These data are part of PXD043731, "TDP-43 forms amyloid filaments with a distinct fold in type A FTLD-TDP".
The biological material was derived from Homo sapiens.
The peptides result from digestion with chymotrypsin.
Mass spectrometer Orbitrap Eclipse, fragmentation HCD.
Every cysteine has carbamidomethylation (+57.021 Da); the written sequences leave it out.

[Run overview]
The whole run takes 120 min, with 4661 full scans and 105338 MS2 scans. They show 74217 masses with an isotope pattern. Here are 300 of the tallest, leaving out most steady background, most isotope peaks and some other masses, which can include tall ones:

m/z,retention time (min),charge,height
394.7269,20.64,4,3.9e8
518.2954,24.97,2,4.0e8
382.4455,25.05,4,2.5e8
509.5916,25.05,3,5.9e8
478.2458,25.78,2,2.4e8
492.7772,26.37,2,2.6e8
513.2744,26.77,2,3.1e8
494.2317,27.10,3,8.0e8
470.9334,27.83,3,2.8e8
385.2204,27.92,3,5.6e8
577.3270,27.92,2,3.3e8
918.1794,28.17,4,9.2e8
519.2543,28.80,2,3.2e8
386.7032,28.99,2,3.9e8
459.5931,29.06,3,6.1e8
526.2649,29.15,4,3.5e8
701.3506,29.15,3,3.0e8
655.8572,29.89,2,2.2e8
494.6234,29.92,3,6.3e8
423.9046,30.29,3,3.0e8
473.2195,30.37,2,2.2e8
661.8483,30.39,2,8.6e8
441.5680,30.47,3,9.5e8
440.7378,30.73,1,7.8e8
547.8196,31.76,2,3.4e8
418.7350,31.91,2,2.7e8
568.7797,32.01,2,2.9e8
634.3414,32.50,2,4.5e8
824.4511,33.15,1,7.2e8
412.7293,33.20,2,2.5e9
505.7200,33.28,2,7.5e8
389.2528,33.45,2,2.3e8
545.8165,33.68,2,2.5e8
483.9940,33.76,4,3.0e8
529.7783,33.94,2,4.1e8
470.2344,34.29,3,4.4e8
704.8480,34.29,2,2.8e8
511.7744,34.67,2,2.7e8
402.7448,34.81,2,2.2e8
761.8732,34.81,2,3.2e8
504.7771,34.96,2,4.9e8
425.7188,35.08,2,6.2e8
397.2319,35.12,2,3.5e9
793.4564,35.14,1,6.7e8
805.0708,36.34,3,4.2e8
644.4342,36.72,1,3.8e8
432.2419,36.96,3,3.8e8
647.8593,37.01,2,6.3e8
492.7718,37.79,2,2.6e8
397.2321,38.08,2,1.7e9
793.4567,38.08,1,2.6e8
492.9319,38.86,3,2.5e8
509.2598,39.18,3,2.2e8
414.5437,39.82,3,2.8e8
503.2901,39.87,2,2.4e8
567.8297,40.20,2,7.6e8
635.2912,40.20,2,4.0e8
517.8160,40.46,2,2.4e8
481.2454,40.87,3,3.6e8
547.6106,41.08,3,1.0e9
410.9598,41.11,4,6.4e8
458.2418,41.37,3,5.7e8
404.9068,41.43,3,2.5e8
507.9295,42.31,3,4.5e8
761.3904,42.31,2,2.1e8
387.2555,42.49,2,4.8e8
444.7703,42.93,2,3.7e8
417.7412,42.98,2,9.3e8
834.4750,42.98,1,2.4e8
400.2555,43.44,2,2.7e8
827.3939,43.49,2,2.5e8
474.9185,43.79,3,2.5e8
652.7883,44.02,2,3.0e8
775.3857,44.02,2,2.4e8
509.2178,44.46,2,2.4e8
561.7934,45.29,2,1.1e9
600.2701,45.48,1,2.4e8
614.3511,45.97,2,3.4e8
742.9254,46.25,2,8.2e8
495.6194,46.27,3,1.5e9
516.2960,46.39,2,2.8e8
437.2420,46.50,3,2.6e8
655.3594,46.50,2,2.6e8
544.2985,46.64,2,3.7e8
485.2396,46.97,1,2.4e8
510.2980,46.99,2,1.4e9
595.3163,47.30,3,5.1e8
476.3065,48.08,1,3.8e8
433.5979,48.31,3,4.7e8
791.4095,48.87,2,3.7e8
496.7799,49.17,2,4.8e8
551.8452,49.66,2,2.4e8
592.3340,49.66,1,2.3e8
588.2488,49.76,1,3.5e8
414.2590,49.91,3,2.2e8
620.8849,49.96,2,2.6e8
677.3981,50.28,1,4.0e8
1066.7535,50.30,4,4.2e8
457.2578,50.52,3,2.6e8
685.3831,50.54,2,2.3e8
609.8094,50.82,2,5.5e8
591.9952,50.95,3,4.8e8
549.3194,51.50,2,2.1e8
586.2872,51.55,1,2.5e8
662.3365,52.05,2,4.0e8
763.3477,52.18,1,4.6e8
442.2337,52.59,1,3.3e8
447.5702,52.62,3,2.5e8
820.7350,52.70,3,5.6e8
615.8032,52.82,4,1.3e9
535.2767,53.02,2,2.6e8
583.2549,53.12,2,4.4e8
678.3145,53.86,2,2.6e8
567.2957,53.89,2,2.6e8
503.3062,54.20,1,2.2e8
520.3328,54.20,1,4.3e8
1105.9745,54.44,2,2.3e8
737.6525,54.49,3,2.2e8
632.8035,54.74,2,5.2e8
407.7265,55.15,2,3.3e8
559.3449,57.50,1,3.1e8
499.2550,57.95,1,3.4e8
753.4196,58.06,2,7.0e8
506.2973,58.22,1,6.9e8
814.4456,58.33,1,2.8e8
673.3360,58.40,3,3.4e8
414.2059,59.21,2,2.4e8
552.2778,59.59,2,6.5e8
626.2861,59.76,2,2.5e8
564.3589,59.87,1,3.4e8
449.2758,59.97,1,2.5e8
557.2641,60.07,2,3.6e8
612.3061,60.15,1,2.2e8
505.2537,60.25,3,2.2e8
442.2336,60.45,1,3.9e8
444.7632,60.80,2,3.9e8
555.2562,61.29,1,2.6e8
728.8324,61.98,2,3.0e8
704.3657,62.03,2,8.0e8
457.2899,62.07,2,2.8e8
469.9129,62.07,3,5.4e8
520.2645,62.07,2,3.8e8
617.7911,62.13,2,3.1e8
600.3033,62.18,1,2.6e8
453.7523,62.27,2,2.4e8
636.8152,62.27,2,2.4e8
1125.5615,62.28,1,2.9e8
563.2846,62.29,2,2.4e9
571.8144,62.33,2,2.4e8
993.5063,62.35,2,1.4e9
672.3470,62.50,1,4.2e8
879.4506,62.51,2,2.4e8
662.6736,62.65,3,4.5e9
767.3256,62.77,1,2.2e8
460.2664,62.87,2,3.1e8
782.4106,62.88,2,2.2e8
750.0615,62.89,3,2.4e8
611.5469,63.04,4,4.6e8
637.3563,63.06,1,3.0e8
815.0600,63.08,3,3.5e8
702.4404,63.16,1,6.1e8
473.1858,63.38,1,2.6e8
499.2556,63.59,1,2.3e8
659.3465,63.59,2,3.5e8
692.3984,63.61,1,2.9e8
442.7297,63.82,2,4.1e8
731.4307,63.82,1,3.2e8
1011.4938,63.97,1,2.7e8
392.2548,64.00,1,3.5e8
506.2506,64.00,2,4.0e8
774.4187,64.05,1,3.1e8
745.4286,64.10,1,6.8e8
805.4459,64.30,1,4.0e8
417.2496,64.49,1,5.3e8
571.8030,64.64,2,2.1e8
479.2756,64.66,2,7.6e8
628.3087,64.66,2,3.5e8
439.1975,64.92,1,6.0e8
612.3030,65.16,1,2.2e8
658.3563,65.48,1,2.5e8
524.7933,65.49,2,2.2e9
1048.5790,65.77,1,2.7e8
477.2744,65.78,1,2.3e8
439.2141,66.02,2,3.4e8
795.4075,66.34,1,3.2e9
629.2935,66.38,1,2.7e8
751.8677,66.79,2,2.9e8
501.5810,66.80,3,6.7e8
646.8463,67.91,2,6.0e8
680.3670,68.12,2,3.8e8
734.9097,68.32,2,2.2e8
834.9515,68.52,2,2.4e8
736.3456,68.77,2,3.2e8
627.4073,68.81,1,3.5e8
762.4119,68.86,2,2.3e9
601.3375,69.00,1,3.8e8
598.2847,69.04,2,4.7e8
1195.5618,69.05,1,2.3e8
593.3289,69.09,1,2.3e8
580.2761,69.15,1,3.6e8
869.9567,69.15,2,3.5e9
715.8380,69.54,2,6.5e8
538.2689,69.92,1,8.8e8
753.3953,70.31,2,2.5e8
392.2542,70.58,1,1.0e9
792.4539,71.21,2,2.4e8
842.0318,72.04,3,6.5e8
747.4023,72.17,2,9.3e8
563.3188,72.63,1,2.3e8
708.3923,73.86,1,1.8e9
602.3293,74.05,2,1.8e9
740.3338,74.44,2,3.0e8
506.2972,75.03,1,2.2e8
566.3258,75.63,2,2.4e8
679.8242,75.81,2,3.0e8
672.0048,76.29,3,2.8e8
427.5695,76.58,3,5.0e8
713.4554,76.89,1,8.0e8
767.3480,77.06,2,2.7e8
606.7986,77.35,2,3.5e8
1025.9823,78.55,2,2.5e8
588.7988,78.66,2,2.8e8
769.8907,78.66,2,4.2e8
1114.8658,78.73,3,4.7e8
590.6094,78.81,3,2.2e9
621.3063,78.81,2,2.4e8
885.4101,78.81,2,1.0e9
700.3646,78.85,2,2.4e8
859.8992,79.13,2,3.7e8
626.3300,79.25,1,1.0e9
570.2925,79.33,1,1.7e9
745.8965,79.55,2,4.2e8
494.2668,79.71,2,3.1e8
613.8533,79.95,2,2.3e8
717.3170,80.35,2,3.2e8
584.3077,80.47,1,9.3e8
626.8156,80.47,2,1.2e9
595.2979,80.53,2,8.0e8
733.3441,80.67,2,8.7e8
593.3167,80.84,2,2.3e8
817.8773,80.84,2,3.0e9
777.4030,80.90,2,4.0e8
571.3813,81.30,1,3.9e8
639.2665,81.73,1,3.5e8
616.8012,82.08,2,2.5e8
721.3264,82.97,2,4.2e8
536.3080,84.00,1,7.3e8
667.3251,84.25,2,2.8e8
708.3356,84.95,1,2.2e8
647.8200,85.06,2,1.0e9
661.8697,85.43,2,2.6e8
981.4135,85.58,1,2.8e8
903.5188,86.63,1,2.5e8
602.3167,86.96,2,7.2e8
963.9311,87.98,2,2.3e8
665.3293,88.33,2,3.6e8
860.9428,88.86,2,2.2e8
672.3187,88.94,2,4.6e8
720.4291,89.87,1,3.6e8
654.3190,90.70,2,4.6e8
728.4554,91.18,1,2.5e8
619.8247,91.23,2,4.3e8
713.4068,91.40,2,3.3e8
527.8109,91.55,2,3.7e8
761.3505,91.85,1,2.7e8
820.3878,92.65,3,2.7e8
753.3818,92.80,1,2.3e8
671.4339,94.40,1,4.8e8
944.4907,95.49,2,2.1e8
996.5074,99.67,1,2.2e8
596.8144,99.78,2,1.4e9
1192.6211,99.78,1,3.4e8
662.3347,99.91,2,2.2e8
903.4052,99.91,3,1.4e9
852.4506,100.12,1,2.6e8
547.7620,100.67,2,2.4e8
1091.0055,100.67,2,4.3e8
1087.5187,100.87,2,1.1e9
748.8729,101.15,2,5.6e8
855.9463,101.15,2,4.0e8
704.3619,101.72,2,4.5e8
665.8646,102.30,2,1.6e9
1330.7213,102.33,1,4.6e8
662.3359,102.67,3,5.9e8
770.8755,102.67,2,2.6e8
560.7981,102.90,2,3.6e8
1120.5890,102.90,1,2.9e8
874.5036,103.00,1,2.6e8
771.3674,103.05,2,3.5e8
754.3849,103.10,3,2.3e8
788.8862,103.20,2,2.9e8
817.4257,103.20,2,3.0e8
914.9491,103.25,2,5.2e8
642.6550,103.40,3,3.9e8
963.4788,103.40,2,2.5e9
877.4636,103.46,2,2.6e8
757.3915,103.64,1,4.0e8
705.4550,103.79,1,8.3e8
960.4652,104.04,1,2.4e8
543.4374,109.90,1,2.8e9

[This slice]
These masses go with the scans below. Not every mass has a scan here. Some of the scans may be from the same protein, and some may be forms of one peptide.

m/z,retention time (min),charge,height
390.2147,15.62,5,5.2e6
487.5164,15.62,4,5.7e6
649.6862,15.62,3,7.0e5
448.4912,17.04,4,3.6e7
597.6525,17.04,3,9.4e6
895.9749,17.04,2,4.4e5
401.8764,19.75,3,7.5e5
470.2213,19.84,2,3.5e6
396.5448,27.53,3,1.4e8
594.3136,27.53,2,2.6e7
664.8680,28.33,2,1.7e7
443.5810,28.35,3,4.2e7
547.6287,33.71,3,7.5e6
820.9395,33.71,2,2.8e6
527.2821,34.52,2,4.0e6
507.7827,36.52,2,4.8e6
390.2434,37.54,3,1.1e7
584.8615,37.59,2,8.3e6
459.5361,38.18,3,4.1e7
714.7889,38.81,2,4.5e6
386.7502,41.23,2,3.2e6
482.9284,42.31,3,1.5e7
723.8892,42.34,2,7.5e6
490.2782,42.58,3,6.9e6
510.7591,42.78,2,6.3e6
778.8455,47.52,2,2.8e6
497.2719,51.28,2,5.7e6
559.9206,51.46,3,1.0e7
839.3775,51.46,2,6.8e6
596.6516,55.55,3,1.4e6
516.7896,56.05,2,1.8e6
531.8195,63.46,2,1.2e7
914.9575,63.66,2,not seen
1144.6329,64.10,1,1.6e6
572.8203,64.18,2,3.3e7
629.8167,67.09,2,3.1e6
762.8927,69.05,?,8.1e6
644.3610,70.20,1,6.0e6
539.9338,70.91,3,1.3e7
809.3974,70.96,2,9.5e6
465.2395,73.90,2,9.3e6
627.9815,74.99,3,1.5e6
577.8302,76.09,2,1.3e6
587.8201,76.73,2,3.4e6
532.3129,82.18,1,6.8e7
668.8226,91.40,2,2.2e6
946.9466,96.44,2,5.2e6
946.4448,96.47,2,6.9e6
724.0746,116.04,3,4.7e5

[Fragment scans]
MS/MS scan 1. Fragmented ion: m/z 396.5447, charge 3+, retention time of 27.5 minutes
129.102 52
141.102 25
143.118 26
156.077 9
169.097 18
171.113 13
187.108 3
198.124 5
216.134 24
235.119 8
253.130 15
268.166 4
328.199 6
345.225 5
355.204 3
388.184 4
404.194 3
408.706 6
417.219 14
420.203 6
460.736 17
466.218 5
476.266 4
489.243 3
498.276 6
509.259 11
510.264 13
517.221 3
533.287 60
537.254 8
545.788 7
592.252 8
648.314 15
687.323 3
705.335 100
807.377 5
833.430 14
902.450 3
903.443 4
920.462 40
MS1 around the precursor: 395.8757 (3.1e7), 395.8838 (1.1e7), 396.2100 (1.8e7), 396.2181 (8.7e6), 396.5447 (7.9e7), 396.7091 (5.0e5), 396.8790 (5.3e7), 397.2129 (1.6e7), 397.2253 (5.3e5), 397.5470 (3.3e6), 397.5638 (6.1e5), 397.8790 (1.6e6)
Candidate sequences: {"PAVSKGDGMRGL": 0.99}
Peaks accounted for:
345.225,y3
476.266,y4
533.287,y5
648.314,y6
705.335,y7
833.430,y8
417.219,y8^2
920.462,y9
460.736,y9^2
510.264,y10^2
545.788,y11^2
169.097,b2
268.166,b3
171.113,y2-H2O
328.199,y3-NH3
687.323,y7-H2O
408.706,y8-NH3^2
902.450,y9-H2O
903.443,y9-NH3
141.102,a2
187.108,int(VS)
198.124,int(SK-H2O)
216.134,int(SK)
388.184,int(SKGD)

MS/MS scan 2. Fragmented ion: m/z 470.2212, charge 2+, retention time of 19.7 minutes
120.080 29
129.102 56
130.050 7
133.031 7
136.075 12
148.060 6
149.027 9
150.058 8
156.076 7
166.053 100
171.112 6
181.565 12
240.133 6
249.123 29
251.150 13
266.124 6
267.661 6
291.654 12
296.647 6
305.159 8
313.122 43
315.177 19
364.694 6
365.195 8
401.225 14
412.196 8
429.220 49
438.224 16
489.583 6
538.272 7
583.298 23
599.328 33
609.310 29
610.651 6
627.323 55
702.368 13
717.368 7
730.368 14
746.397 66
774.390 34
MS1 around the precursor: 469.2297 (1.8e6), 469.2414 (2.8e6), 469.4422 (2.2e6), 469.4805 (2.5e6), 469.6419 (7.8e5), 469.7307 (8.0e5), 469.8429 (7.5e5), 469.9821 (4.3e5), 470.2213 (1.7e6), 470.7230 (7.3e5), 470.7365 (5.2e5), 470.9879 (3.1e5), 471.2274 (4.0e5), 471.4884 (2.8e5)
Candidate sequences: {"ASRNPTFM(ox)": 0.99}
Peaks accounted for:
166.053,y1
313.122,y2
315.177,b3
429.220,b4
627.323,b6
774.390,b7
249.123,y2-CH4SO
717.368,y6-CH4SO
412.196,b4-NH3
609.310,b6-H2O
305.159,b6-H2O^2
401.225,a4
599.328,a6
746.397,a7
438.224,p-CH4SO^2
120.080,immonium F

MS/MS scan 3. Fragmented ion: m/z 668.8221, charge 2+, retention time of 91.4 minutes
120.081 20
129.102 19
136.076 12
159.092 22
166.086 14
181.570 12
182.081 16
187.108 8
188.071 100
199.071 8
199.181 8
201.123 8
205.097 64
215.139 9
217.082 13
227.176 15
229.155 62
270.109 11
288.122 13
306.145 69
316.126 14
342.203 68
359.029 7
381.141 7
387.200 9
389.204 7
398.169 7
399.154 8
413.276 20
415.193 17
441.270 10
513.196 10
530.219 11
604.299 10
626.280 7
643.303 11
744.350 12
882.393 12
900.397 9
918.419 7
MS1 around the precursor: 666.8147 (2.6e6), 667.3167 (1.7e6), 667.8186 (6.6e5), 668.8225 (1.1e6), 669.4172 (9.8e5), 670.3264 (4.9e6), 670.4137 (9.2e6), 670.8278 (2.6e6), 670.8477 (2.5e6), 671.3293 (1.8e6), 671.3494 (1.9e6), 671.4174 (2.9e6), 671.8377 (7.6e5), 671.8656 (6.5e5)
Candidate sequences: {"SGGNVDLTSSITW": 0.99}
Peaks accounted for:
205.097,y1
306.145,y2
316.126,b4
415.193,b5
530.219,b6
643.303,b7
744.350,b8
918.419,b10
398.169,b5-NH3
513.196,b6-NH3
626.280,b7-NH3
900.397,b10-H2O
387.200,a5
389.204,int(LTSS)
159.092,immonium W

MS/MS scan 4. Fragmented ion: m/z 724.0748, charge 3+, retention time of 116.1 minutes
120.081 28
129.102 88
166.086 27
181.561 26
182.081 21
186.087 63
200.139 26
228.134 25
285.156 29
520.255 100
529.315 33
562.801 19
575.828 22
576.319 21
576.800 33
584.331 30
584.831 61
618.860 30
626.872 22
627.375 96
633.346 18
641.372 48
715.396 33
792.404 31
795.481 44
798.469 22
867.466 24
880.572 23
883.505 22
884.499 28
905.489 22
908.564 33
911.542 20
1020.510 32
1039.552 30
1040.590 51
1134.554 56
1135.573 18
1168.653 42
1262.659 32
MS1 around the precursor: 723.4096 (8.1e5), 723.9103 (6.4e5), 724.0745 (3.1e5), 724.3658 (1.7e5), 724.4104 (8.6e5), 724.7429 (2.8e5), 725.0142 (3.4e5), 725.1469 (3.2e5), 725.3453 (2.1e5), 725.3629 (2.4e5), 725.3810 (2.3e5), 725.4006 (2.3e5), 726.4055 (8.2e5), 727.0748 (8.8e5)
Candidate sequences: {"IRLINNAIKNDLASRNPTF": 0.90}
Peaks accounted for:
166.086,y1
792.404,y7
905.489,y8
1020.510,y9
1134.554,y10
1262.659,y11
795.481,b7
908.564,b8
880.572,a8
120.081,immonium F

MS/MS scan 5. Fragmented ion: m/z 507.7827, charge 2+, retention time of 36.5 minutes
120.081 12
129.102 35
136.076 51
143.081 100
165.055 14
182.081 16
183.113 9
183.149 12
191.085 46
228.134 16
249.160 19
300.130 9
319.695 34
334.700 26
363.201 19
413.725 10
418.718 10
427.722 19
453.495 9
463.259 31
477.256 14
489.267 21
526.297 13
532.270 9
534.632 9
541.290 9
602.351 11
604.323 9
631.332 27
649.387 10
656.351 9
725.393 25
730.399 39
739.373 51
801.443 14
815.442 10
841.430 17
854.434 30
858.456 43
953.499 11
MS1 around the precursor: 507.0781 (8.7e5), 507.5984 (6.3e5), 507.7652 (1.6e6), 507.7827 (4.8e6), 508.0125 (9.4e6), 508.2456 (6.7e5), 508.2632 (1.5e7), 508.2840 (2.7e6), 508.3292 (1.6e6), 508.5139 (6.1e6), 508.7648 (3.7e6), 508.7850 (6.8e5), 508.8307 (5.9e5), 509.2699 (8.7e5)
Candidate sequences: {"INNAIKNDL": 0.90}
Peaks accounted for:
489.267,y4
602.351,y5
228.134,b2
526.297,b5
656.351,y6-NH3

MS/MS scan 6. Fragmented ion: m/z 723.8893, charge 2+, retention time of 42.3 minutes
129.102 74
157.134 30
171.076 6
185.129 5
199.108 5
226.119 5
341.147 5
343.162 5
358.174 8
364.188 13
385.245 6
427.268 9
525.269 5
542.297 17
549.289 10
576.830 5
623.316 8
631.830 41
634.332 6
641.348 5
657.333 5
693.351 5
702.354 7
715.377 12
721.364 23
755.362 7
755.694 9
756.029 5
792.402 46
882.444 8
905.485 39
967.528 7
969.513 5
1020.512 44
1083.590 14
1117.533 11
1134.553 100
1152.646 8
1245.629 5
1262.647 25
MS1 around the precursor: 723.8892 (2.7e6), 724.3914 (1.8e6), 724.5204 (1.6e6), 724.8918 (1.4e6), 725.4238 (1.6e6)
Relative to scan 4, the neutral mass is about 723.44 Da lighter. Recurring here: scan 4's y7, y8, y9, y10 and y11. Moved by the same mass: scan 4's b8 to 185.129 (b2 here).
Candidate sequences: {"AIKNDLASRNPTF": 0.99}
Peaks accounted for:
364.188,y3
634.332,y5
721.364,y6
792.402,y7
905.485,y8
1020.512,y9
1134.553,y10
1262.647,y11
631.830,y11^2
185.129,b2
427.268,b4
542.297,b5
1083.590,b10
641.348,b12^2
1117.533,y10-NH3
1245.629,y11-NH3
623.316,y11-NH3^2
525.269,b5-NH3
157.134,a2
715.377,p-NH3^2
199.108,int(PT)
343.162,int(NDL)
358.174,int(KND)

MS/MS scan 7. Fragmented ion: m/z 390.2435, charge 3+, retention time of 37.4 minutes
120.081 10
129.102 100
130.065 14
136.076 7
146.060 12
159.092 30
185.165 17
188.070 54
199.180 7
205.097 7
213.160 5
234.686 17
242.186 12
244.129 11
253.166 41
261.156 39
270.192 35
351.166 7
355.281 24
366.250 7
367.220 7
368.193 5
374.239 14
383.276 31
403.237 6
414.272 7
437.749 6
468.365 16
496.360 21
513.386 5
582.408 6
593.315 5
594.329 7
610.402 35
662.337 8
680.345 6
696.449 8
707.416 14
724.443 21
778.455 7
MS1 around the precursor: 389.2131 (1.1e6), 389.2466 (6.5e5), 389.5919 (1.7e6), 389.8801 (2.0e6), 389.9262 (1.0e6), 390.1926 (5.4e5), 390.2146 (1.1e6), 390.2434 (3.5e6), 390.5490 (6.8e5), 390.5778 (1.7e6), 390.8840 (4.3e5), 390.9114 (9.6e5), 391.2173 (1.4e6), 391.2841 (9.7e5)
Candidate sequences: {"IRLINNAIKN": 0.99}
Peaks accounted for:
261.156,y2
374.239,y3
270.192,b2
383.276,b3
496.360,b4
610.402,b5
724.443,b6
244.129,y2-NH3
253.166,b2-NH3
366.250,b3-NH3
707.416,b6-NH3
778.455,b7-NH3
355.281,a3
468.365,a4
582.408,a5
696.449,a6
242.186,int(IK)

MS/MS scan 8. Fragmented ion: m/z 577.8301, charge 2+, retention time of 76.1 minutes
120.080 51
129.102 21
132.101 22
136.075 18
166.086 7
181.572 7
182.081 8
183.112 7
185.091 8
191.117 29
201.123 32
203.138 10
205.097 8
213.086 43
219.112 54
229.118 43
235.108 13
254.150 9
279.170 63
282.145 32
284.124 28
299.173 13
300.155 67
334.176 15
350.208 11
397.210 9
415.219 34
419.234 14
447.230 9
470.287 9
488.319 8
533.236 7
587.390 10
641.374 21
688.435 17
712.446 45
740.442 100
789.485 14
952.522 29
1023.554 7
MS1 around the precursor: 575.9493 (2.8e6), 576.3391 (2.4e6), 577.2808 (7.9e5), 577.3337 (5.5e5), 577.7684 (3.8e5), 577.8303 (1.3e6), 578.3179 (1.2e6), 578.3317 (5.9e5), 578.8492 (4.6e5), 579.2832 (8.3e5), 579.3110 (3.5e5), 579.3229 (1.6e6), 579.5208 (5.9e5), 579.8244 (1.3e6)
Candidate sequences: {"NAVRSLVPDAL": 0.90}
Peaks accounted for:
132.101,y1
203.138,y2
415.219,y4
641.374,b6
740.442,b7
952.522,b9
1023.554,b10
300.155,y3-H2O
397.210,y4-H2O
712.446,a7
284.124,int(PDA)

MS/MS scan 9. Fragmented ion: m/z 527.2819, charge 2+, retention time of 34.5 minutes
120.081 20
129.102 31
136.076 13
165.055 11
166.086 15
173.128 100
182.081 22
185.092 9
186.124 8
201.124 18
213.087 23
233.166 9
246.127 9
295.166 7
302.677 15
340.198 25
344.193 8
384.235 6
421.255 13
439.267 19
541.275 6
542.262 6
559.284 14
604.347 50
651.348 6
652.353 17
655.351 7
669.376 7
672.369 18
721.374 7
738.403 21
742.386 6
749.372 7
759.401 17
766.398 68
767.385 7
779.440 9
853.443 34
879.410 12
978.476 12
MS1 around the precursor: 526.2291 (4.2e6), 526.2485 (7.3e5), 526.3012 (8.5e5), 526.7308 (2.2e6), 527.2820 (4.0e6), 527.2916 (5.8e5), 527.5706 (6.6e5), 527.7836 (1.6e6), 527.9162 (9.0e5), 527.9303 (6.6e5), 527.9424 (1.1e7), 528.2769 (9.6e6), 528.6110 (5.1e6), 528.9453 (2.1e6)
Candidate sequences: {"SISGKASQLY": 0.85, "anything else": 0.15}
Peaks accounted for:
182.081,y1
295.166,y2
853.443,y8
201.124,b2
759.401,b8
173.128,a2
186.124,int(GK)
344.193,int(SGKA)
136.076,immonium Y

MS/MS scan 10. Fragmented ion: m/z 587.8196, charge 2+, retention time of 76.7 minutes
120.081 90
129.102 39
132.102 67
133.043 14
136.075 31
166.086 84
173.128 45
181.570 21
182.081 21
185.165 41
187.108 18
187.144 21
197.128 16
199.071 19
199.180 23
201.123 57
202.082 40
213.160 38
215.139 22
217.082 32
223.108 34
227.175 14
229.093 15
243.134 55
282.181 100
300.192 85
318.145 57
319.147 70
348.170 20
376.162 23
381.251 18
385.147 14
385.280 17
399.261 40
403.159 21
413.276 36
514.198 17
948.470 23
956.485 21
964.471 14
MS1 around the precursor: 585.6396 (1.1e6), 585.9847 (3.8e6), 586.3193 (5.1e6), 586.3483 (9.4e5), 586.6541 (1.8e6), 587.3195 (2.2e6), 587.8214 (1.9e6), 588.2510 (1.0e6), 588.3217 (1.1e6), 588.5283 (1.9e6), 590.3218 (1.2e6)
Candidate sequences: {"ISVLVNSNSEL": 0.99}
Peaks accounted for:
132.102,y1
201.123,b2
300.192,b3
413.276,b4
243.134,y2-H2O
282.181,b3-H2O
173.128,a2
385.280,a4
399.261,int(SVLV)
403.159,int(NSNS)

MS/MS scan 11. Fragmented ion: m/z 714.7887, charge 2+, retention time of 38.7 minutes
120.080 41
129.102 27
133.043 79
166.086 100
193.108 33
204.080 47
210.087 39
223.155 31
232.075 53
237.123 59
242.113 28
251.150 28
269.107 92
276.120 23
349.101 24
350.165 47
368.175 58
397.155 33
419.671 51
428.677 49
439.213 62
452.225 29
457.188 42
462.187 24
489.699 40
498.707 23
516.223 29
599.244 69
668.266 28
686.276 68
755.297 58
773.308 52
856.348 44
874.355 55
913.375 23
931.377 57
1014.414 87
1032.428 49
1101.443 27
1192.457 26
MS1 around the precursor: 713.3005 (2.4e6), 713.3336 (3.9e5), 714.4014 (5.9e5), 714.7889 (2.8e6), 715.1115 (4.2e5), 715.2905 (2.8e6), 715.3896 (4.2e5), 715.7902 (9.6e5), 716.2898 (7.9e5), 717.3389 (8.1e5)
Candidate sequences: {"HMVACSSTGTCAF": 0.99}
Peaks accounted for:
166.086,y1
237.123,y2
397.155,y3
269.107,b2
368.175,b3
439.213,b4
599.244,b5
686.276,b6
773.308,b7
874.355,b8
931.377,b9
1032.428,b10
1192.457,b11
350.165,b3-H2O
668.266,b6-H2O
755.297,b7-H2O
856.348,b8-H2O
428.677,b8-H2O^2
913.375,b9-H2O
457.188,b9-H2O^2
1014.414,b10-H2O
204.080,int(AC-CO)
232.075,int(AC)
276.120,int(SST)
462.187,int(MVAC)
120.080,immonium F
133.043,immonium C(cam)

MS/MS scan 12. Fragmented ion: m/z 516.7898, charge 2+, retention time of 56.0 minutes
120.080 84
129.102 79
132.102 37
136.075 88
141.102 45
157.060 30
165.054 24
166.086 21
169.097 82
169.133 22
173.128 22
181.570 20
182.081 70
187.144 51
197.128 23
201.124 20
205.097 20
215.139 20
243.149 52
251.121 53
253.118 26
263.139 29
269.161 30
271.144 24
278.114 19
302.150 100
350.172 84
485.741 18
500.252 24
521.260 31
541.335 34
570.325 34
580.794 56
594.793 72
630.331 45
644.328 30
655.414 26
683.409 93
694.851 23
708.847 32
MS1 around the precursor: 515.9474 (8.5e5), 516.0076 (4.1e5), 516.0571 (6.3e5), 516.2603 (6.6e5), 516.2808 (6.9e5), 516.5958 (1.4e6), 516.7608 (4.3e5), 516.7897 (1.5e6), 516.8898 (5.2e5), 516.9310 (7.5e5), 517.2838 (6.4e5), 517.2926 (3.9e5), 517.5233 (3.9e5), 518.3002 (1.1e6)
Candidate sequences: {"AAKLEGIPAY": 0.90}
Peaks accounted for:
182.081,y1
253.118,y2
350.172,y3
570.325,b6
683.409,b7
655.414,a7
136.075,immonium Y

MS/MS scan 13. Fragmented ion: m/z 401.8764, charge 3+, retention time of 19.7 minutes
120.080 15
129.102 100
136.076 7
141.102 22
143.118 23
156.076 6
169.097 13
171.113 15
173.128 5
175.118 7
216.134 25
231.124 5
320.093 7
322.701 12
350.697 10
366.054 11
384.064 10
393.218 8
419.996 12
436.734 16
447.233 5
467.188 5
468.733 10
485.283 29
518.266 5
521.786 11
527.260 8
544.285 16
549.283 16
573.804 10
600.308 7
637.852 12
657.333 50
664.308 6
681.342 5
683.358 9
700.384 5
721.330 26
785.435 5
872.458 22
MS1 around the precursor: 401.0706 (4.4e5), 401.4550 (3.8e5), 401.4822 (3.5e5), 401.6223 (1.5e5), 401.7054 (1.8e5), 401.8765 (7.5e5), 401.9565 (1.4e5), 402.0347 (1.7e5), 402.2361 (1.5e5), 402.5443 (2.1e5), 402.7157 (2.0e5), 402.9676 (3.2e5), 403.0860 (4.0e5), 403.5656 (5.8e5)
Relative to scan 1, the neutral mass is about 16.00 Da heavier. Recurring here: that scan's b2. Moved by the same mass, divided by the ion's charge: that scan's y5 to 549.283, y6 to 664.308, y7 to 721.330, y9^2 to 468.733, y10^2 to 518.266.
Candidate sequences: {"PAVSKGDGM(ox)RGL": 0.90}
Peaks accounted for:
549.283,y5
664.308,y6
721.330,y7
468.733,y9^2
518.266,y10^2
169.097,b2
171.113,y2-H2O
485.283,y5-CH4SO
600.308,y6-CH4SO
657.333,y7-CH4SO
872.458,y9-CH4SO
436.734,y9-CH4SO^2
141.102,a2

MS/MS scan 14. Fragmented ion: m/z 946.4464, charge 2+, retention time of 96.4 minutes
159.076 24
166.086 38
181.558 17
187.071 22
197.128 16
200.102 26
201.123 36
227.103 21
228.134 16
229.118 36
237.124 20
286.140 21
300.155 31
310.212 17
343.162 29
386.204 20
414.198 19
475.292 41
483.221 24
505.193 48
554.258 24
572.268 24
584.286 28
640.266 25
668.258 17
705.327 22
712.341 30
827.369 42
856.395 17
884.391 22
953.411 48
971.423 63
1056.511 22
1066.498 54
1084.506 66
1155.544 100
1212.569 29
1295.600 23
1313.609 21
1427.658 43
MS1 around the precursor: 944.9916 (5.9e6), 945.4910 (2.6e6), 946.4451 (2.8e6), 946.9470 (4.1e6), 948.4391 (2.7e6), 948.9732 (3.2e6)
Candidate sequences: {"DIAFHQDGSLAGTGGLDAF": 0.99}
Peaks accounted for:
166.086,y1
237.124,y2
229.118,b2
300.155,b3
584.286,b5
712.341,b6
827.369,b7
884.391,b8
971.423,b9
1084.506,b10
1155.544,b11
1212.569,b12
1313.609,b13
1427.658,b15
953.411,b9-H2O
1066.498,b10-H2O
1295.600,b13-H2O
705.327,b15-H2O^2
201.123,a2
856.395,a8
1056.511,a10
159.076,int(GT)
187.071,int(DA)
228.134,int(GGL)
286.140,int(GLD)
343.162,int(GGLD)

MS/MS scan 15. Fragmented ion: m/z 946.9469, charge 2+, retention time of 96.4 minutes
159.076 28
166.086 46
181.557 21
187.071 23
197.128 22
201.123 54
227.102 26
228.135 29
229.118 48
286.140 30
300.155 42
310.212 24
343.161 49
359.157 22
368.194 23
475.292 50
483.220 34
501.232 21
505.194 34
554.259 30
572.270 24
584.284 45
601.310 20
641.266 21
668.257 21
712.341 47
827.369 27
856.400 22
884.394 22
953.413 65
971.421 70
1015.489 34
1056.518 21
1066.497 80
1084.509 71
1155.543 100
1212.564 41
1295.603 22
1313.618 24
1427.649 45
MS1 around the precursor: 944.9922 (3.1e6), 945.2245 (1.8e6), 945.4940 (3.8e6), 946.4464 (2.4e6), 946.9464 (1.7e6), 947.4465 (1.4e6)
Candidate sequences: {"DIAFHQDGSLAGTGGLDAF picked at isotope +1": 0.99}
Peaks accounted for:
166.086,y1
229.118,b2
300.155,b3
584.284,b5
712.341,b6
827.369,b7
884.394,b8
971.421,b9
1084.509,b10
1155.543,b11
1212.564,b12
1313.618,b13
1427.649,b15
953.413,b9-H2O
1066.497,b10-H2O
1295.603,b13-H2O
201.123,a2
856.400,a8
1056.518,a10
159.076,int(GT)
187.071,int(DA)
228.135,int(GGL)
286.140,int(GLD)
343.161,int(GGLD)

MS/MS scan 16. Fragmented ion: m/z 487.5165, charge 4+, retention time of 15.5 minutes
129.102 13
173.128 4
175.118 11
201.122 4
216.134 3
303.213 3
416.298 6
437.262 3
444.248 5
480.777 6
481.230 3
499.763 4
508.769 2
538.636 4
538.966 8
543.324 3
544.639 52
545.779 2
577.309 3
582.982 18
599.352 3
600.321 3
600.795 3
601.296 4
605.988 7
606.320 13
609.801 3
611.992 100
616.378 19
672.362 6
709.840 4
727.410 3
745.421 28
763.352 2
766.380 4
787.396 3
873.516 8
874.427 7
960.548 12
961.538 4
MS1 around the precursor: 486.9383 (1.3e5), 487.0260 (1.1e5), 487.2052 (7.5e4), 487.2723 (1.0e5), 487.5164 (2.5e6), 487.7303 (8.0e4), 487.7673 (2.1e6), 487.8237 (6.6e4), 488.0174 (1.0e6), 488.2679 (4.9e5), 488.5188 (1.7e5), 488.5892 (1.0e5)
Candidate sequences: {"ISDIRNCKSKEAEIKR": 0.99}
Peaks accounted for:
175.118,y1
303.213,y2
416.298,y3
616.378,y5
745.421,y6
873.516,y7
437.262,y7^2
960.548,y8
480.777,y8^2
544.639,y13^3
582.982,y14^3
611.992,y15^3
201.122,b2
766.380,b13^2
599.352,y5-NH3
727.410,y6-H2O
173.128,a2
216.134,int(KS)

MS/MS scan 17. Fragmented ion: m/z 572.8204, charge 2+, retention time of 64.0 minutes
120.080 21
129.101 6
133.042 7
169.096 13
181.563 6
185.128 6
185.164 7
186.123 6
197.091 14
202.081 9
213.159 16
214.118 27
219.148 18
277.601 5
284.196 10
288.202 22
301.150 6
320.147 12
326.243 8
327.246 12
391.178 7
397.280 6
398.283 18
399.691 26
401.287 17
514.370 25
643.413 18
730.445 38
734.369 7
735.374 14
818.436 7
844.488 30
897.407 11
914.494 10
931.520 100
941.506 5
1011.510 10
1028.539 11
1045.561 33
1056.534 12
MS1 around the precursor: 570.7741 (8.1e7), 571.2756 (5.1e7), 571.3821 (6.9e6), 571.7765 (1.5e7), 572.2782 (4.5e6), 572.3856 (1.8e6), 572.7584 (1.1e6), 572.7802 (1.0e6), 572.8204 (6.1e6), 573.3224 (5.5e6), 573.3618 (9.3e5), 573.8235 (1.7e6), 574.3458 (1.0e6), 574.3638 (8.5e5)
Candidate sequences: {"VNSNSELIRL": 0.99}
Peaks accounted for:
288.202,y2
401.287,y3
514.370,y4
643.413,y5
730.445,y6
844.488,y7
931.520,y8
1045.561,y9
214.118,b2
301.150,b3
914.494,y8-NH3
1028.539,y9-NH3
197.091,b2-NH3
186.123,a2
202.081,int(NS)

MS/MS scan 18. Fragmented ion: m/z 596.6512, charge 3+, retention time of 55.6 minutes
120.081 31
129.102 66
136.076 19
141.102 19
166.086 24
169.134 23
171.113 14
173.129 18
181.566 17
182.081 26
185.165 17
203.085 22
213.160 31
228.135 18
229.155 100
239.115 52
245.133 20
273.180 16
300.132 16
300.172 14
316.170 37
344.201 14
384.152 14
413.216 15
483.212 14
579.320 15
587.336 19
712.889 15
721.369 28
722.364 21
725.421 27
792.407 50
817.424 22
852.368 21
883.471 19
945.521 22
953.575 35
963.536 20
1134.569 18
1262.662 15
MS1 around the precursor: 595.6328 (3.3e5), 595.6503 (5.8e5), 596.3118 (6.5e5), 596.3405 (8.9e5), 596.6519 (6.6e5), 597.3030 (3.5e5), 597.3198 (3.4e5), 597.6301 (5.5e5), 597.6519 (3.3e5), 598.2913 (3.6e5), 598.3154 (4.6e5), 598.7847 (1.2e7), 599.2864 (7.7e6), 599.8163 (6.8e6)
Against scan 6, this peptide measures about 341.17 Da heavier. The peaks in common include that scan's y6, y7, y10 and y11. Moved by the same mass: scan 6's b5 to 883.471 (b8 here).
Candidate sequences: {"INNAIKNDLASRNPTF": 0.99}
Peaks accounted for:
166.086,y1
721.369,y6
792.407,y7
1134.569,y10
1262.662,y11
228.135,b2
413.216,b4
883.471,b8
712.889,b13^2
300.132,int(NNA)
120.081,immonium F

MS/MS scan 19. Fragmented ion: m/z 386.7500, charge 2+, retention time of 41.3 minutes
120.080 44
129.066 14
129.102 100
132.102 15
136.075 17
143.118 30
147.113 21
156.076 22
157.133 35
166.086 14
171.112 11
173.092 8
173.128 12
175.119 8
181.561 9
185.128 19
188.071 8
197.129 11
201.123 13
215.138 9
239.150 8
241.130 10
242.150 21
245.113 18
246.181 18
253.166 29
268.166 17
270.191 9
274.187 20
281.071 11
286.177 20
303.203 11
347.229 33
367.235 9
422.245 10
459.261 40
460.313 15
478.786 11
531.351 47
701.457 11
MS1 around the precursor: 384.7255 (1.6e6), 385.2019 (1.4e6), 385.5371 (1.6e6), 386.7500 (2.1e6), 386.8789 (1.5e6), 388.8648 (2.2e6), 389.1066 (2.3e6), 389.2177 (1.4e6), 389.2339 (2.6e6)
Candidate sequences: {"AGIAITVK": 0.90, "QILATVK": 0.10}
Peaks accounted for, taking the likeliest candidate:
147.113,y1
246.181,y2
347.229,y3
460.313,y4
531.351,y5
701.457,y7
129.066,b2
242.150,b3
129.102,y1-H2O
268.166,int(AIT-H2O)
286.177,int(AIT)

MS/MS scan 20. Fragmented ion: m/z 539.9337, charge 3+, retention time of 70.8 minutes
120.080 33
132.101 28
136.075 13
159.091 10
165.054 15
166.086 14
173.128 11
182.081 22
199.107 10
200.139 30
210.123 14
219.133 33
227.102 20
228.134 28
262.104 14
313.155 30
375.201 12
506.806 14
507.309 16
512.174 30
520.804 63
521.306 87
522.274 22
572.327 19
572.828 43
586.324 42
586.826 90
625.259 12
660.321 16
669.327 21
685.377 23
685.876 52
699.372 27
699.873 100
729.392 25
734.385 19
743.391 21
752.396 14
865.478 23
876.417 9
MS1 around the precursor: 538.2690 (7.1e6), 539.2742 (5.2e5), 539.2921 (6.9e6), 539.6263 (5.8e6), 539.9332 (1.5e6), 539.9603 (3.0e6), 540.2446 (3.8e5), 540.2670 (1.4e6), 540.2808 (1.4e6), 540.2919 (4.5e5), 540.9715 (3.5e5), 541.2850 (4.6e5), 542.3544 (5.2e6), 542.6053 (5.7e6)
Candidate sequences: {"HGDSDLQLDRISVY": 0.90}
Peaks accounted for:
182.081,y1
752.396,y6
865.478,y7
512.174,b5
625.259,b6
669.327,b12^2
734.385,y6-H2O
660.321,b12-H2O^2
136.075,immonium Y

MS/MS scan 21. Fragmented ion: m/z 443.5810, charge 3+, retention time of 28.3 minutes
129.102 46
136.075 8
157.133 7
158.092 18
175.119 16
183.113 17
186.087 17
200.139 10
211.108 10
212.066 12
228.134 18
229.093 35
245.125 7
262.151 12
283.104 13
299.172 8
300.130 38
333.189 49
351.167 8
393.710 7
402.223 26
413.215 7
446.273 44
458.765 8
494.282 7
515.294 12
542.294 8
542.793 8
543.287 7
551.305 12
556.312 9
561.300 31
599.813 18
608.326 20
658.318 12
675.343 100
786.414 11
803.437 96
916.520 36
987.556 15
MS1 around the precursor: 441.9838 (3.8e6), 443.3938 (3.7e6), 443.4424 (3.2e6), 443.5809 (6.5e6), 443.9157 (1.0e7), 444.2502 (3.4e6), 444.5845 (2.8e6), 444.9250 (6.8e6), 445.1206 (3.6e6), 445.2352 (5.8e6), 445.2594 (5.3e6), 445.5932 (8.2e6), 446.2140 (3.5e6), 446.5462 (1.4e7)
Compared with scan 5, this peptide measures about 314.17 Da heavier. Shared peaks include scan 5's b2. Moved by the same mass: scan 5's y4 to 803.437 (y7 here), y5 to 916.520 (y8 here).
Candidate sequences: {"INNAIKNDLASR": 0.99}
Peaks accounted for:
175.119,y1
262.151,y2
333.189,y3
446.273,y4
561.300,y5
675.343,y6
803.437,y7
402.223,y7^2
916.520,y8
458.765,y8^2
987.556,y9
494.282,y9^2
551.305,y10^2
608.326,y11^2
228.134,b2
413.215,b4
158.092,y1-NH3
245.125,y2-NH3
543.287,y5-H2O
658.318,y6-NH3
786.414,y7-NH3
393.710,y7-NH3^2
542.294,y10-H2O^2
542.793,y10-NH3^2
599.813,y11-NH3^2
211.108,b2-NH3
200.139,a2
186.087,int(NA)
229.093,int(NN)
299.172,int(NAI)
300.130,int(NNA)

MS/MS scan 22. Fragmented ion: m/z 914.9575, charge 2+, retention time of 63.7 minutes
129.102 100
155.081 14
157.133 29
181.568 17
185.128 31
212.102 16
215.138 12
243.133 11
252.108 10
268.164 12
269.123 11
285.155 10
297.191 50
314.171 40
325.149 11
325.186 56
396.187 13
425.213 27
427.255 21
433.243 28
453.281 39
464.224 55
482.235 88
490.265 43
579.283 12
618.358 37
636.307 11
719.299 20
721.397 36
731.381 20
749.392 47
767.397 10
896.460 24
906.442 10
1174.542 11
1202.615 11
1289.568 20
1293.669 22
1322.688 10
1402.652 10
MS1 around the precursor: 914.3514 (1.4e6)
Candidate sequences: {"AIELLDKVNNPDHSTY": 0.90}
Peaks accounted for:
719.299,y6
1174.542,y10
1289.568,y11
1402.652,y12
185.128,b2
314.171,b3
427.255,b4
1322.688,b12
157.133,a2
906.442,p-NH3^2

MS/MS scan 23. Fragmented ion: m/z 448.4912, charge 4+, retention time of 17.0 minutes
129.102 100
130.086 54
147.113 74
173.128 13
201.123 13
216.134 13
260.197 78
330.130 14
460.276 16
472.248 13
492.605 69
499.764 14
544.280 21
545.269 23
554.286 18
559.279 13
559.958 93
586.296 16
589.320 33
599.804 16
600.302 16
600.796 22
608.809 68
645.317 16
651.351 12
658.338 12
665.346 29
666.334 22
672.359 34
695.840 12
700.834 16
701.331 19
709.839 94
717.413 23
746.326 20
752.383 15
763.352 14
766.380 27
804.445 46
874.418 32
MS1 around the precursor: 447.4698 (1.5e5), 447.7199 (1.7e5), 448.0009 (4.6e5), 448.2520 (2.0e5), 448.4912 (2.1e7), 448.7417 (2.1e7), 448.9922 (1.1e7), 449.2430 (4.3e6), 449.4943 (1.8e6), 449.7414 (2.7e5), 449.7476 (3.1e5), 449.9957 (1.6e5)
Against scan 16, this peptide measures about 156.10 Da lighter. Shared peaks include scan 16's b2 and b13^2. Shifted by that mass: that scan's y2 to 147.113 (y1 here), y3 to 260.197 (y2 here), y5 to 460.276 (y4 here), y6 to 589.320 (y5 here), y7 to 717.413 (y6 here).
Candidate sequences: {"ISDIRNCKSKEAEIK": 0.99}
Peaks accounted for:
147.113,y1
260.197,y2
460.276,y4
589.320,y5
717.413,y6
804.445,y7
492.605,y12^3
559.958,y14^3
201.123,b2
666.334,b11^2
766.380,b13^2
129.102,y1-H2O
130.086,y1-NH3
173.128,a2
216.134,int(KS)
330.130,int(EAE)
472.248,int(SDIR)
559.279,int(RNCK)

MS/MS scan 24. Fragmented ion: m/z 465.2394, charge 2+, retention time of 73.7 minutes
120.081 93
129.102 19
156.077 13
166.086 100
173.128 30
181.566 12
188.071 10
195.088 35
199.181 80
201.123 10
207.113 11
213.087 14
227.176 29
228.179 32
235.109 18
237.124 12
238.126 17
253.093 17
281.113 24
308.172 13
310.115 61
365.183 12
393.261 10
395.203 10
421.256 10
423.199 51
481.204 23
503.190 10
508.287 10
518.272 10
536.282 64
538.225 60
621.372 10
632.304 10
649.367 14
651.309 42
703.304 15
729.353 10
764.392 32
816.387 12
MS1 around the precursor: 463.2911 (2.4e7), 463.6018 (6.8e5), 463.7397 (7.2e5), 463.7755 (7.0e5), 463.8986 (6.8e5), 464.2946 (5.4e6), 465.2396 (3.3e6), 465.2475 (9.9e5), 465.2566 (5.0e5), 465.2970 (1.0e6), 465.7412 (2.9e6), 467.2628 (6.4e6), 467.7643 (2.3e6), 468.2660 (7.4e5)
Candidate sequences: {"LLGHDIDF": 0.95}
Peaks accounted for:
166.086,y1
281.113,y2
703.304,y6
816.387,y7
227.176,b2
421.256,b4
536.282,b5
649.367,b6
764.392,b7
518.272,b5-H2O
199.181,a2
393.261,a4
508.287,a5
621.372,a6
195.088,int(GH)
253.093,int(HD)
308.172,int(LGH)
310.115,int(GHD)
423.199,int(LGHD)
481.204,int(HDID)
120.081,immonium F

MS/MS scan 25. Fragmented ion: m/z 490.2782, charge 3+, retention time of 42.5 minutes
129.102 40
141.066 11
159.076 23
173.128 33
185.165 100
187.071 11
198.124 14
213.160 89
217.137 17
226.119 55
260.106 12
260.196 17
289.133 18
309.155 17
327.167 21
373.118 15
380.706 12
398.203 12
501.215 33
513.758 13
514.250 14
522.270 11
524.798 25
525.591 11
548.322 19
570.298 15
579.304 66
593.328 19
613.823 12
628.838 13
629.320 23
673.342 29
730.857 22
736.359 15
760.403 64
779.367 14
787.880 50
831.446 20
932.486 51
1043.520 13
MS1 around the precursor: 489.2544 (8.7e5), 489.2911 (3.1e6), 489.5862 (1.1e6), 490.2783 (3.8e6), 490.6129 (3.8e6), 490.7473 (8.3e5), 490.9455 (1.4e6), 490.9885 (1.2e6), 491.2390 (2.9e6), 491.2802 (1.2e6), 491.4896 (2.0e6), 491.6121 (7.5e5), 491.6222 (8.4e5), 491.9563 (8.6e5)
Candidate sequences: {"IVVPQTAPDCKKL": 0.99}
Peaks accounted for:
260.196,y2
548.322,y4
760.403,y6
380.706,y6^2
831.446,y7
932.486,y8
579.304,y10^2
628.838,y11^2
213.160,b2
1043.520,y9-NH3
522.270,y9-NH3^2
570.298,y10-H2O^2
185.165,a2
198.124,int(PQ-CO)
226.119,int(PQ)
289.133,int(CK)
309.155,int(PQT-H2O)
327.167,int(PQT)
373.118,int(PDC)
398.203,int(PQTA)
501.215,int(PDCK)

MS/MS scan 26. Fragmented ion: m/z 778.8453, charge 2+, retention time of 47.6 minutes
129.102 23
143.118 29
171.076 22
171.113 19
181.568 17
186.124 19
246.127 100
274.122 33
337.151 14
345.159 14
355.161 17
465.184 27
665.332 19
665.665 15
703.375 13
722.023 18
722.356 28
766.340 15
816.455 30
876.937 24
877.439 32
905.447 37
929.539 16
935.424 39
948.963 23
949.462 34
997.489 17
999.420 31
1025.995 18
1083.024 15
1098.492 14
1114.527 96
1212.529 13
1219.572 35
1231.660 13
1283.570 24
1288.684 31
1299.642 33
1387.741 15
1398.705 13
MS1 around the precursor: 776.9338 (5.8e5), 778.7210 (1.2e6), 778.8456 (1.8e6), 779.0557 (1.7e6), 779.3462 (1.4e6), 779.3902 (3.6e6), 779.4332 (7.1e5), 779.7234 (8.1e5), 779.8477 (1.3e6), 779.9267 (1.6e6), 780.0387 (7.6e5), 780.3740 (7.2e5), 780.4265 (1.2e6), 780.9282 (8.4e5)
Candidate sequences: {"CIANVGSREM(ox)GEAF": 0.90}
Peaks accounted for:
999.420,y9
1098.492,y10
1212.529,y11
1283.570,y12
274.122,b2
345.159,b3
935.424,y9-CH4SO
1219.572,y12-CH4SO
246.127,a2

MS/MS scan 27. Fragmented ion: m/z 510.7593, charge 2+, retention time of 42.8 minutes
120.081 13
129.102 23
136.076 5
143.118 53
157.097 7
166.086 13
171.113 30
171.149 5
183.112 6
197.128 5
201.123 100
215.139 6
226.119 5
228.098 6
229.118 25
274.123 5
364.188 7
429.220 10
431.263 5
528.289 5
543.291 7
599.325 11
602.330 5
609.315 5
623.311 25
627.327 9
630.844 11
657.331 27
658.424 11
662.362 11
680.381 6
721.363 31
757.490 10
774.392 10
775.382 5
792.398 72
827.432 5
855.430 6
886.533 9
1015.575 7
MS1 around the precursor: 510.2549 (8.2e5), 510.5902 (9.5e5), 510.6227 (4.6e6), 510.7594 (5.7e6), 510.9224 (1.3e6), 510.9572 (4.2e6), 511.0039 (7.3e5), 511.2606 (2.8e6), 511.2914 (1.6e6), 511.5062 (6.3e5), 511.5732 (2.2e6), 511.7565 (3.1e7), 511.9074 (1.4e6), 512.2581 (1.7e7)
Against scan 6, this peptide measures about 426.26 Da lighter. Recurring here: that scan's y3, y6 and y7. Moved by the same mass: scan 6's b10 to 657.331 (b6 here).
Candidate sequences: {"DLASRNPTF": 0.99}
Peaks accounted for:
166.086,y1
364.188,y3
721.363,y6
792.398,y7
229.118,b2
543.291,b5
657.331,b6
855.430,b8
774.392,y7-H2O
201.123,a2
827.432,a8
429.220,int(ASRN)
120.081,immonium F

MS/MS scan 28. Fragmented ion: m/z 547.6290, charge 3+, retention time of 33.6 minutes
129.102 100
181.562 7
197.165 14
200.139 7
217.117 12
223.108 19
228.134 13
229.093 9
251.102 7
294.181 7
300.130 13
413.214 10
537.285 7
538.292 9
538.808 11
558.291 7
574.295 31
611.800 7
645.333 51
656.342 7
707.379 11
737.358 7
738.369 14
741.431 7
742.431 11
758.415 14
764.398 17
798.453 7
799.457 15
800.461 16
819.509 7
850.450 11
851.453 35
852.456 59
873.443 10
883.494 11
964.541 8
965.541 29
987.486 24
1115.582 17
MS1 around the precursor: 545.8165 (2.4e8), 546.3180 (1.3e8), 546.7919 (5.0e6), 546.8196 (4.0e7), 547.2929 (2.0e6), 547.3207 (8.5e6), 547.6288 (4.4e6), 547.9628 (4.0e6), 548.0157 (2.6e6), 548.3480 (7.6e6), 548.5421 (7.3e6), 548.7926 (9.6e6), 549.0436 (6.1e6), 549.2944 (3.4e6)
Relative to scan 18, this peptide measures about 147.07 Da lighter. Recurring here: scan 18's b2 and b4. Shifted by that mass: scan 18's y6 to 574.295 (y5 here), y7 to 645.333 (y6 here), y10 to 987.486 (y9 here), y11 to 1115.582 (y10 here).
Candidate sequences: {"INNAIKNDLASRNPT": 0.99}
Peaks accounted for:
217.117,y2
574.295,y5
645.333,y6
758.415,y7
873.443,y8
987.486,y9
1115.582,y10
558.291,y10^2
707.379,y13^2
764.398,y14^2
228.134,b2
413.214,b4
200.139,a2
300.130,int(NNA)

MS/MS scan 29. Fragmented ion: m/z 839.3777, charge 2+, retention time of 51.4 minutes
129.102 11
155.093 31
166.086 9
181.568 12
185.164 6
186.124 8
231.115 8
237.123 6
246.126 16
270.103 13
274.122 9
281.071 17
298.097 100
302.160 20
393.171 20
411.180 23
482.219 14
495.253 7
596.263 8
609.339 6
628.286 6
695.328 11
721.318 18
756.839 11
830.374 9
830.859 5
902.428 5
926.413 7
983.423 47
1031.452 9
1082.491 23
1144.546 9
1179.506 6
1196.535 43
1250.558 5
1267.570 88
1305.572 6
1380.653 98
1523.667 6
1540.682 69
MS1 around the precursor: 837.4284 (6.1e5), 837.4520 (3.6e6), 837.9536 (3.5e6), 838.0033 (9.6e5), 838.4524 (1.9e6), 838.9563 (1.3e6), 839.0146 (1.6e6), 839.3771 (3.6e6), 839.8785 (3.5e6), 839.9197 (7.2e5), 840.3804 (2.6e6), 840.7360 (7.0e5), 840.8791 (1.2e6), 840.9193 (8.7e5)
Candidate sequences: {"HCIANVGSREMGEAF": 0.99}
Peaks accounted for:
166.086,y1
237.123,y2
983.423,y9
1082.491,y10
1196.535,y11
1267.570,y12
1380.653,y13
1540.682,y14
298.097,b2
411.180,b3
482.219,b4
596.263,b5
695.328,b6
628.286,b11^2
721.318,b13^2
756.839,b14^2
1179.506,y11-NH3
1523.667,y14-NH3
393.171,b3-H2O
270.103,a2
830.374,p-H2O^2
830.859,p-NH3^2
246.126,int(CI-CO)
274.122,int(CI)

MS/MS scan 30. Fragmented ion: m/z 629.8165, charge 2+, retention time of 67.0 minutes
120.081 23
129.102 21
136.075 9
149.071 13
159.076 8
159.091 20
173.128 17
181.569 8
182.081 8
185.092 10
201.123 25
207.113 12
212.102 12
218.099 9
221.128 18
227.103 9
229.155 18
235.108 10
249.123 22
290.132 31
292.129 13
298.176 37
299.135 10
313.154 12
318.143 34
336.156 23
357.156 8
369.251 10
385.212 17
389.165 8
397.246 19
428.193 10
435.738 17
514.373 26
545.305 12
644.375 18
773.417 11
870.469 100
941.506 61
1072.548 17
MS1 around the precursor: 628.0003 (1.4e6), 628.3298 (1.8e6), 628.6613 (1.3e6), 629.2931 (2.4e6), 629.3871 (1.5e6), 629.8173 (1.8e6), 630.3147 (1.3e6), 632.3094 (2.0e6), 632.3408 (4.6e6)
Candidate sequences: {"WMAPEVAAVER": 0.99}
Peaks accounted for:
545.305,y5
644.375,y6
773.417,y7
870.469,y8
435.738,y8^2
941.506,y9
1072.548,y10
389.165,b3
290.132,a2
227.103,int(PE)
159.091,immonium W

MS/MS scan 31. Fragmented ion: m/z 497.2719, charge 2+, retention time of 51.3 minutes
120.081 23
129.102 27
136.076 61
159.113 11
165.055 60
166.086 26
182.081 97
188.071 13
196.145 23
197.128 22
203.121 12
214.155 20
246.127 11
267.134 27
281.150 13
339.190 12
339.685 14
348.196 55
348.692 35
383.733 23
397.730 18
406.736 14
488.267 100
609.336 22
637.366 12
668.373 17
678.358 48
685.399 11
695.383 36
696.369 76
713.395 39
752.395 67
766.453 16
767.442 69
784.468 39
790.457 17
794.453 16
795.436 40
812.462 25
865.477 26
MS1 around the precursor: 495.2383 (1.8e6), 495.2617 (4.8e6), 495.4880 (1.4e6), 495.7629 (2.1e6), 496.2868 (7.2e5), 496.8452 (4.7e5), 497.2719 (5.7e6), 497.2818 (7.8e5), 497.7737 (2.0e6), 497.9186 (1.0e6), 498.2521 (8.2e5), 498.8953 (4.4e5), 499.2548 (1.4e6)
Compared with scan 20, the neutral mass is about 624.25 Da lighter. The peaks in common include scan 20's y1, y6 and y7.
Candidate sequences: {"QLDRISVY": 0.99}
Peaks accounted for:
182.081,y1
281.150,y2
637.366,y5
752.395,y6
865.477,y7
713.395,b6
812.462,b7
406.736,b7^2
609.336,b5-NH3
695.383,b6-H2O
696.369,b6-NH3
348.196,b6-H2O^2
348.692,b6-NH3^2
794.453,b7-H2O
795.436,b7-NH3
397.730,b7-H2O^2
214.155,a2
685.399,a6
784.468,a7
488.267,p-H2O^2
136.076,immonium Y

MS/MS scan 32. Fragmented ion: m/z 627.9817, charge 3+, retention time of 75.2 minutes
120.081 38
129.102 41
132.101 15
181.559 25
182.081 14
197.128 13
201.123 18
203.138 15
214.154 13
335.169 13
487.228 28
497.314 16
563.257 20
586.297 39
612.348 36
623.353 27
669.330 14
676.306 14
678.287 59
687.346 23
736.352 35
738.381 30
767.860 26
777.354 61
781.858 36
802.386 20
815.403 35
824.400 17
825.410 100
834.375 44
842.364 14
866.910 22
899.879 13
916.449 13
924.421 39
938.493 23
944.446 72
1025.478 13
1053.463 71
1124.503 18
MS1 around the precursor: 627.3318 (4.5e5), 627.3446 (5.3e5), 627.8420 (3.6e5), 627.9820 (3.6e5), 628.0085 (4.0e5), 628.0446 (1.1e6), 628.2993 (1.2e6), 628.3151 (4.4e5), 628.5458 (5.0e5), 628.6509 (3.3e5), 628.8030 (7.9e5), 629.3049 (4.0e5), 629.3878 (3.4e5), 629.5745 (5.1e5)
Candidate sequences: {"RSNEVTQEISDSTRIF": 0.99}
Peaks accounted for:
623.353,y5
738.381,y6
825.410,y7
938.493,y8
487.228,b4
586.297,b5
687.346,b6
815.403,b7
944.446,b8
802.386,b14^2
669.330,b6-H2O
335.169,b6-H2O^2
916.449,a8
120.081,immonium F
Likely interfering peptide: RIGVADVDMSRDSCIGVDDRSW, charge 4, m/z 628.05; its peaks: y4 563.257, b6 612.348, y5 678.287, y6 777.354, y7 834.375

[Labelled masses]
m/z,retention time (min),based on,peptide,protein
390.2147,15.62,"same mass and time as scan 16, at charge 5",ISDIRNCKSKEAEIKR,AP2A1 (or a close relative)
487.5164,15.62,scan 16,ISDIRNCKSKEAEIKR,AP2A1 (or a close relative)
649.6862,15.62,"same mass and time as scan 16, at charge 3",ISDIRNCKSKEAEIKR,AP2A1 (or a close relative)
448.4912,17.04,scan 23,ISDIRNCKSKEAEIK,AP2A1 (or a close relative)
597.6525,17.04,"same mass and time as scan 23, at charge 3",ISDIRNCKSKEAEIK,AP2A1 (or a close relative)
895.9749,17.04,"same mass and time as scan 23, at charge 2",ISDIRNCKSKEAEIK,AP2A1 (or a close relative)
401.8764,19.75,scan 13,PAVSKGDGM(ox)RGL,AP2A1 (or a close relative)
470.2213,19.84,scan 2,ASRNPTFM(ox),AP2A1 (or a close relative)
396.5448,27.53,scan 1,PAVSKGDGMRGL,AP2A1 (or a close relative)
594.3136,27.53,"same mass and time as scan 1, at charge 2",PAVSKGDGMRGL,AP2A1 (or a close relative)
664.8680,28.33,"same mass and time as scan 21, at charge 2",INNAIKNDLASR,AP2A1 (or a close relative)
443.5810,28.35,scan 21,INNAIKNDLASR,AP2A1 (or a close relative)
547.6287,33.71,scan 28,INNAIKNDLASRNPT,AP2A1 (or a close relative)
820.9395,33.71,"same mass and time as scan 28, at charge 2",INNAIKNDLASRNPT,AP2A1 (or a close relative)
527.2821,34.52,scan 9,SISGKASQLY,MAP4K3
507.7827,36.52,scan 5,INNAIKNDL,AP2A1 (or a close relative)
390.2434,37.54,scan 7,IRLINNAIKN,AP2A1 (or a close relative)
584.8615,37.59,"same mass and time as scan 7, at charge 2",IRLINNAIKN,AP2A1 (or a close relative)
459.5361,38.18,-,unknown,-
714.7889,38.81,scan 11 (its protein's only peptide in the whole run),HMVACSSTGTCAF,KCTD12 (rests on one peptide)
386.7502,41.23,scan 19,AGIAITVK,SRR
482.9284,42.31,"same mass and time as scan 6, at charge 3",AIKNDLASRNPTF,AP2A1 (or a close relative)
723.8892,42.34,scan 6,AIKNDLASRNPTF,AP2A1 (or a close relative)
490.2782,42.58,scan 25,IVVPQTAPDCKKL,SRR
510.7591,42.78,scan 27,DLASRNPTF,AP2A1 (or a close relative)
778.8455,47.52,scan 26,CIANVGSREM(ox)GEAF,AP2A1
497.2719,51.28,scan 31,QLDRISVY,TUBB
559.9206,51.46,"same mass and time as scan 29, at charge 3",HCIANVGSREMGEAF,AP2A1
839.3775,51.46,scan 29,HCIANVGSREMGEAF,AP2A1
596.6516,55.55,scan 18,INNAIKNDLASRNPTF,AP2A1 (or a close relative)
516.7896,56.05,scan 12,AAKLEGIPAY,SRR
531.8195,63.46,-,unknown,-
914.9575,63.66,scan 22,AIELLDKVNNPDHSTY,MAP4K3
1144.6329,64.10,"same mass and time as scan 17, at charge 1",VNSNSELIRL,AP2A1 (or a close relative)
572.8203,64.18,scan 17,VNSNSELIRL,AP2A1 (or a close relative)
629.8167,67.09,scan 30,WMAPEVAAVER,MAP4K3 (or a close relative)
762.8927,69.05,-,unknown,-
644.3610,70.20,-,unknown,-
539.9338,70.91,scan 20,HGDSDLQLDRISVY,TUBB
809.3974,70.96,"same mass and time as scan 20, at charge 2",HGDSDLQLDRISVY,TUBB
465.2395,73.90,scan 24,LLGHDIDF,AP2A1 (or a close relative)
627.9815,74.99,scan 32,RSNEVTQEISDSTRIF,MAP4K3
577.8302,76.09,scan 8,NAVRSLVPDAL,SRR
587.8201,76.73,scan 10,ISVLVNSNSEL,AP2A1 (or a close relative)
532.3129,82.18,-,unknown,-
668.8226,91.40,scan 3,SGGNVDLTSSITW,SRR
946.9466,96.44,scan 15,DIAFHQDGSLAGTGGLDAF picked at isotope +1,PRPF4
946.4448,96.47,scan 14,DIAFHQDGSLAGTGGLDAF,PRPF4
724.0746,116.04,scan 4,IRLINNAIKNDLASRNPTF,AP2A1 (or a close relative)

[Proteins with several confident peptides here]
- Scans 1, 2, 4, 5, 6, 7, 10, 13, 16, 17, 18, 21, 23, 24, 26, 27, 28 and 29: 17 peptides of AP-2 complex subunit alpha-1 (AP2A1, O95782). These scans cover residues 2-13, 17-32, 67-74, 98-128 and 133-147 of its 977 residues. 15 of the peptides could also come from a close relative.
- Scans 3, 8, 12, 19 and 25: 5 peptides of Serine racemase (SRR, Q9GZT4). These scans cover residues 62-72, 94-116, 191-198 and 313-325 of its 340 residues.
- Scans 9, 22, 30 and 32: 4 peptides of Mitogen-activated protein kinase kinase kinase kinase 3 (MAP4K3, Q8IVH8). These scans cover residues 177-187, 282-297, 616-625 and 844-859 of its 894 residues. 1 of the peptides could also come from a close relative.
- Scans 20 and 31: 2 peptides of Tubulin beta chain (TUBB, P07437). These scans cover residues 37-50 of its 444 residues.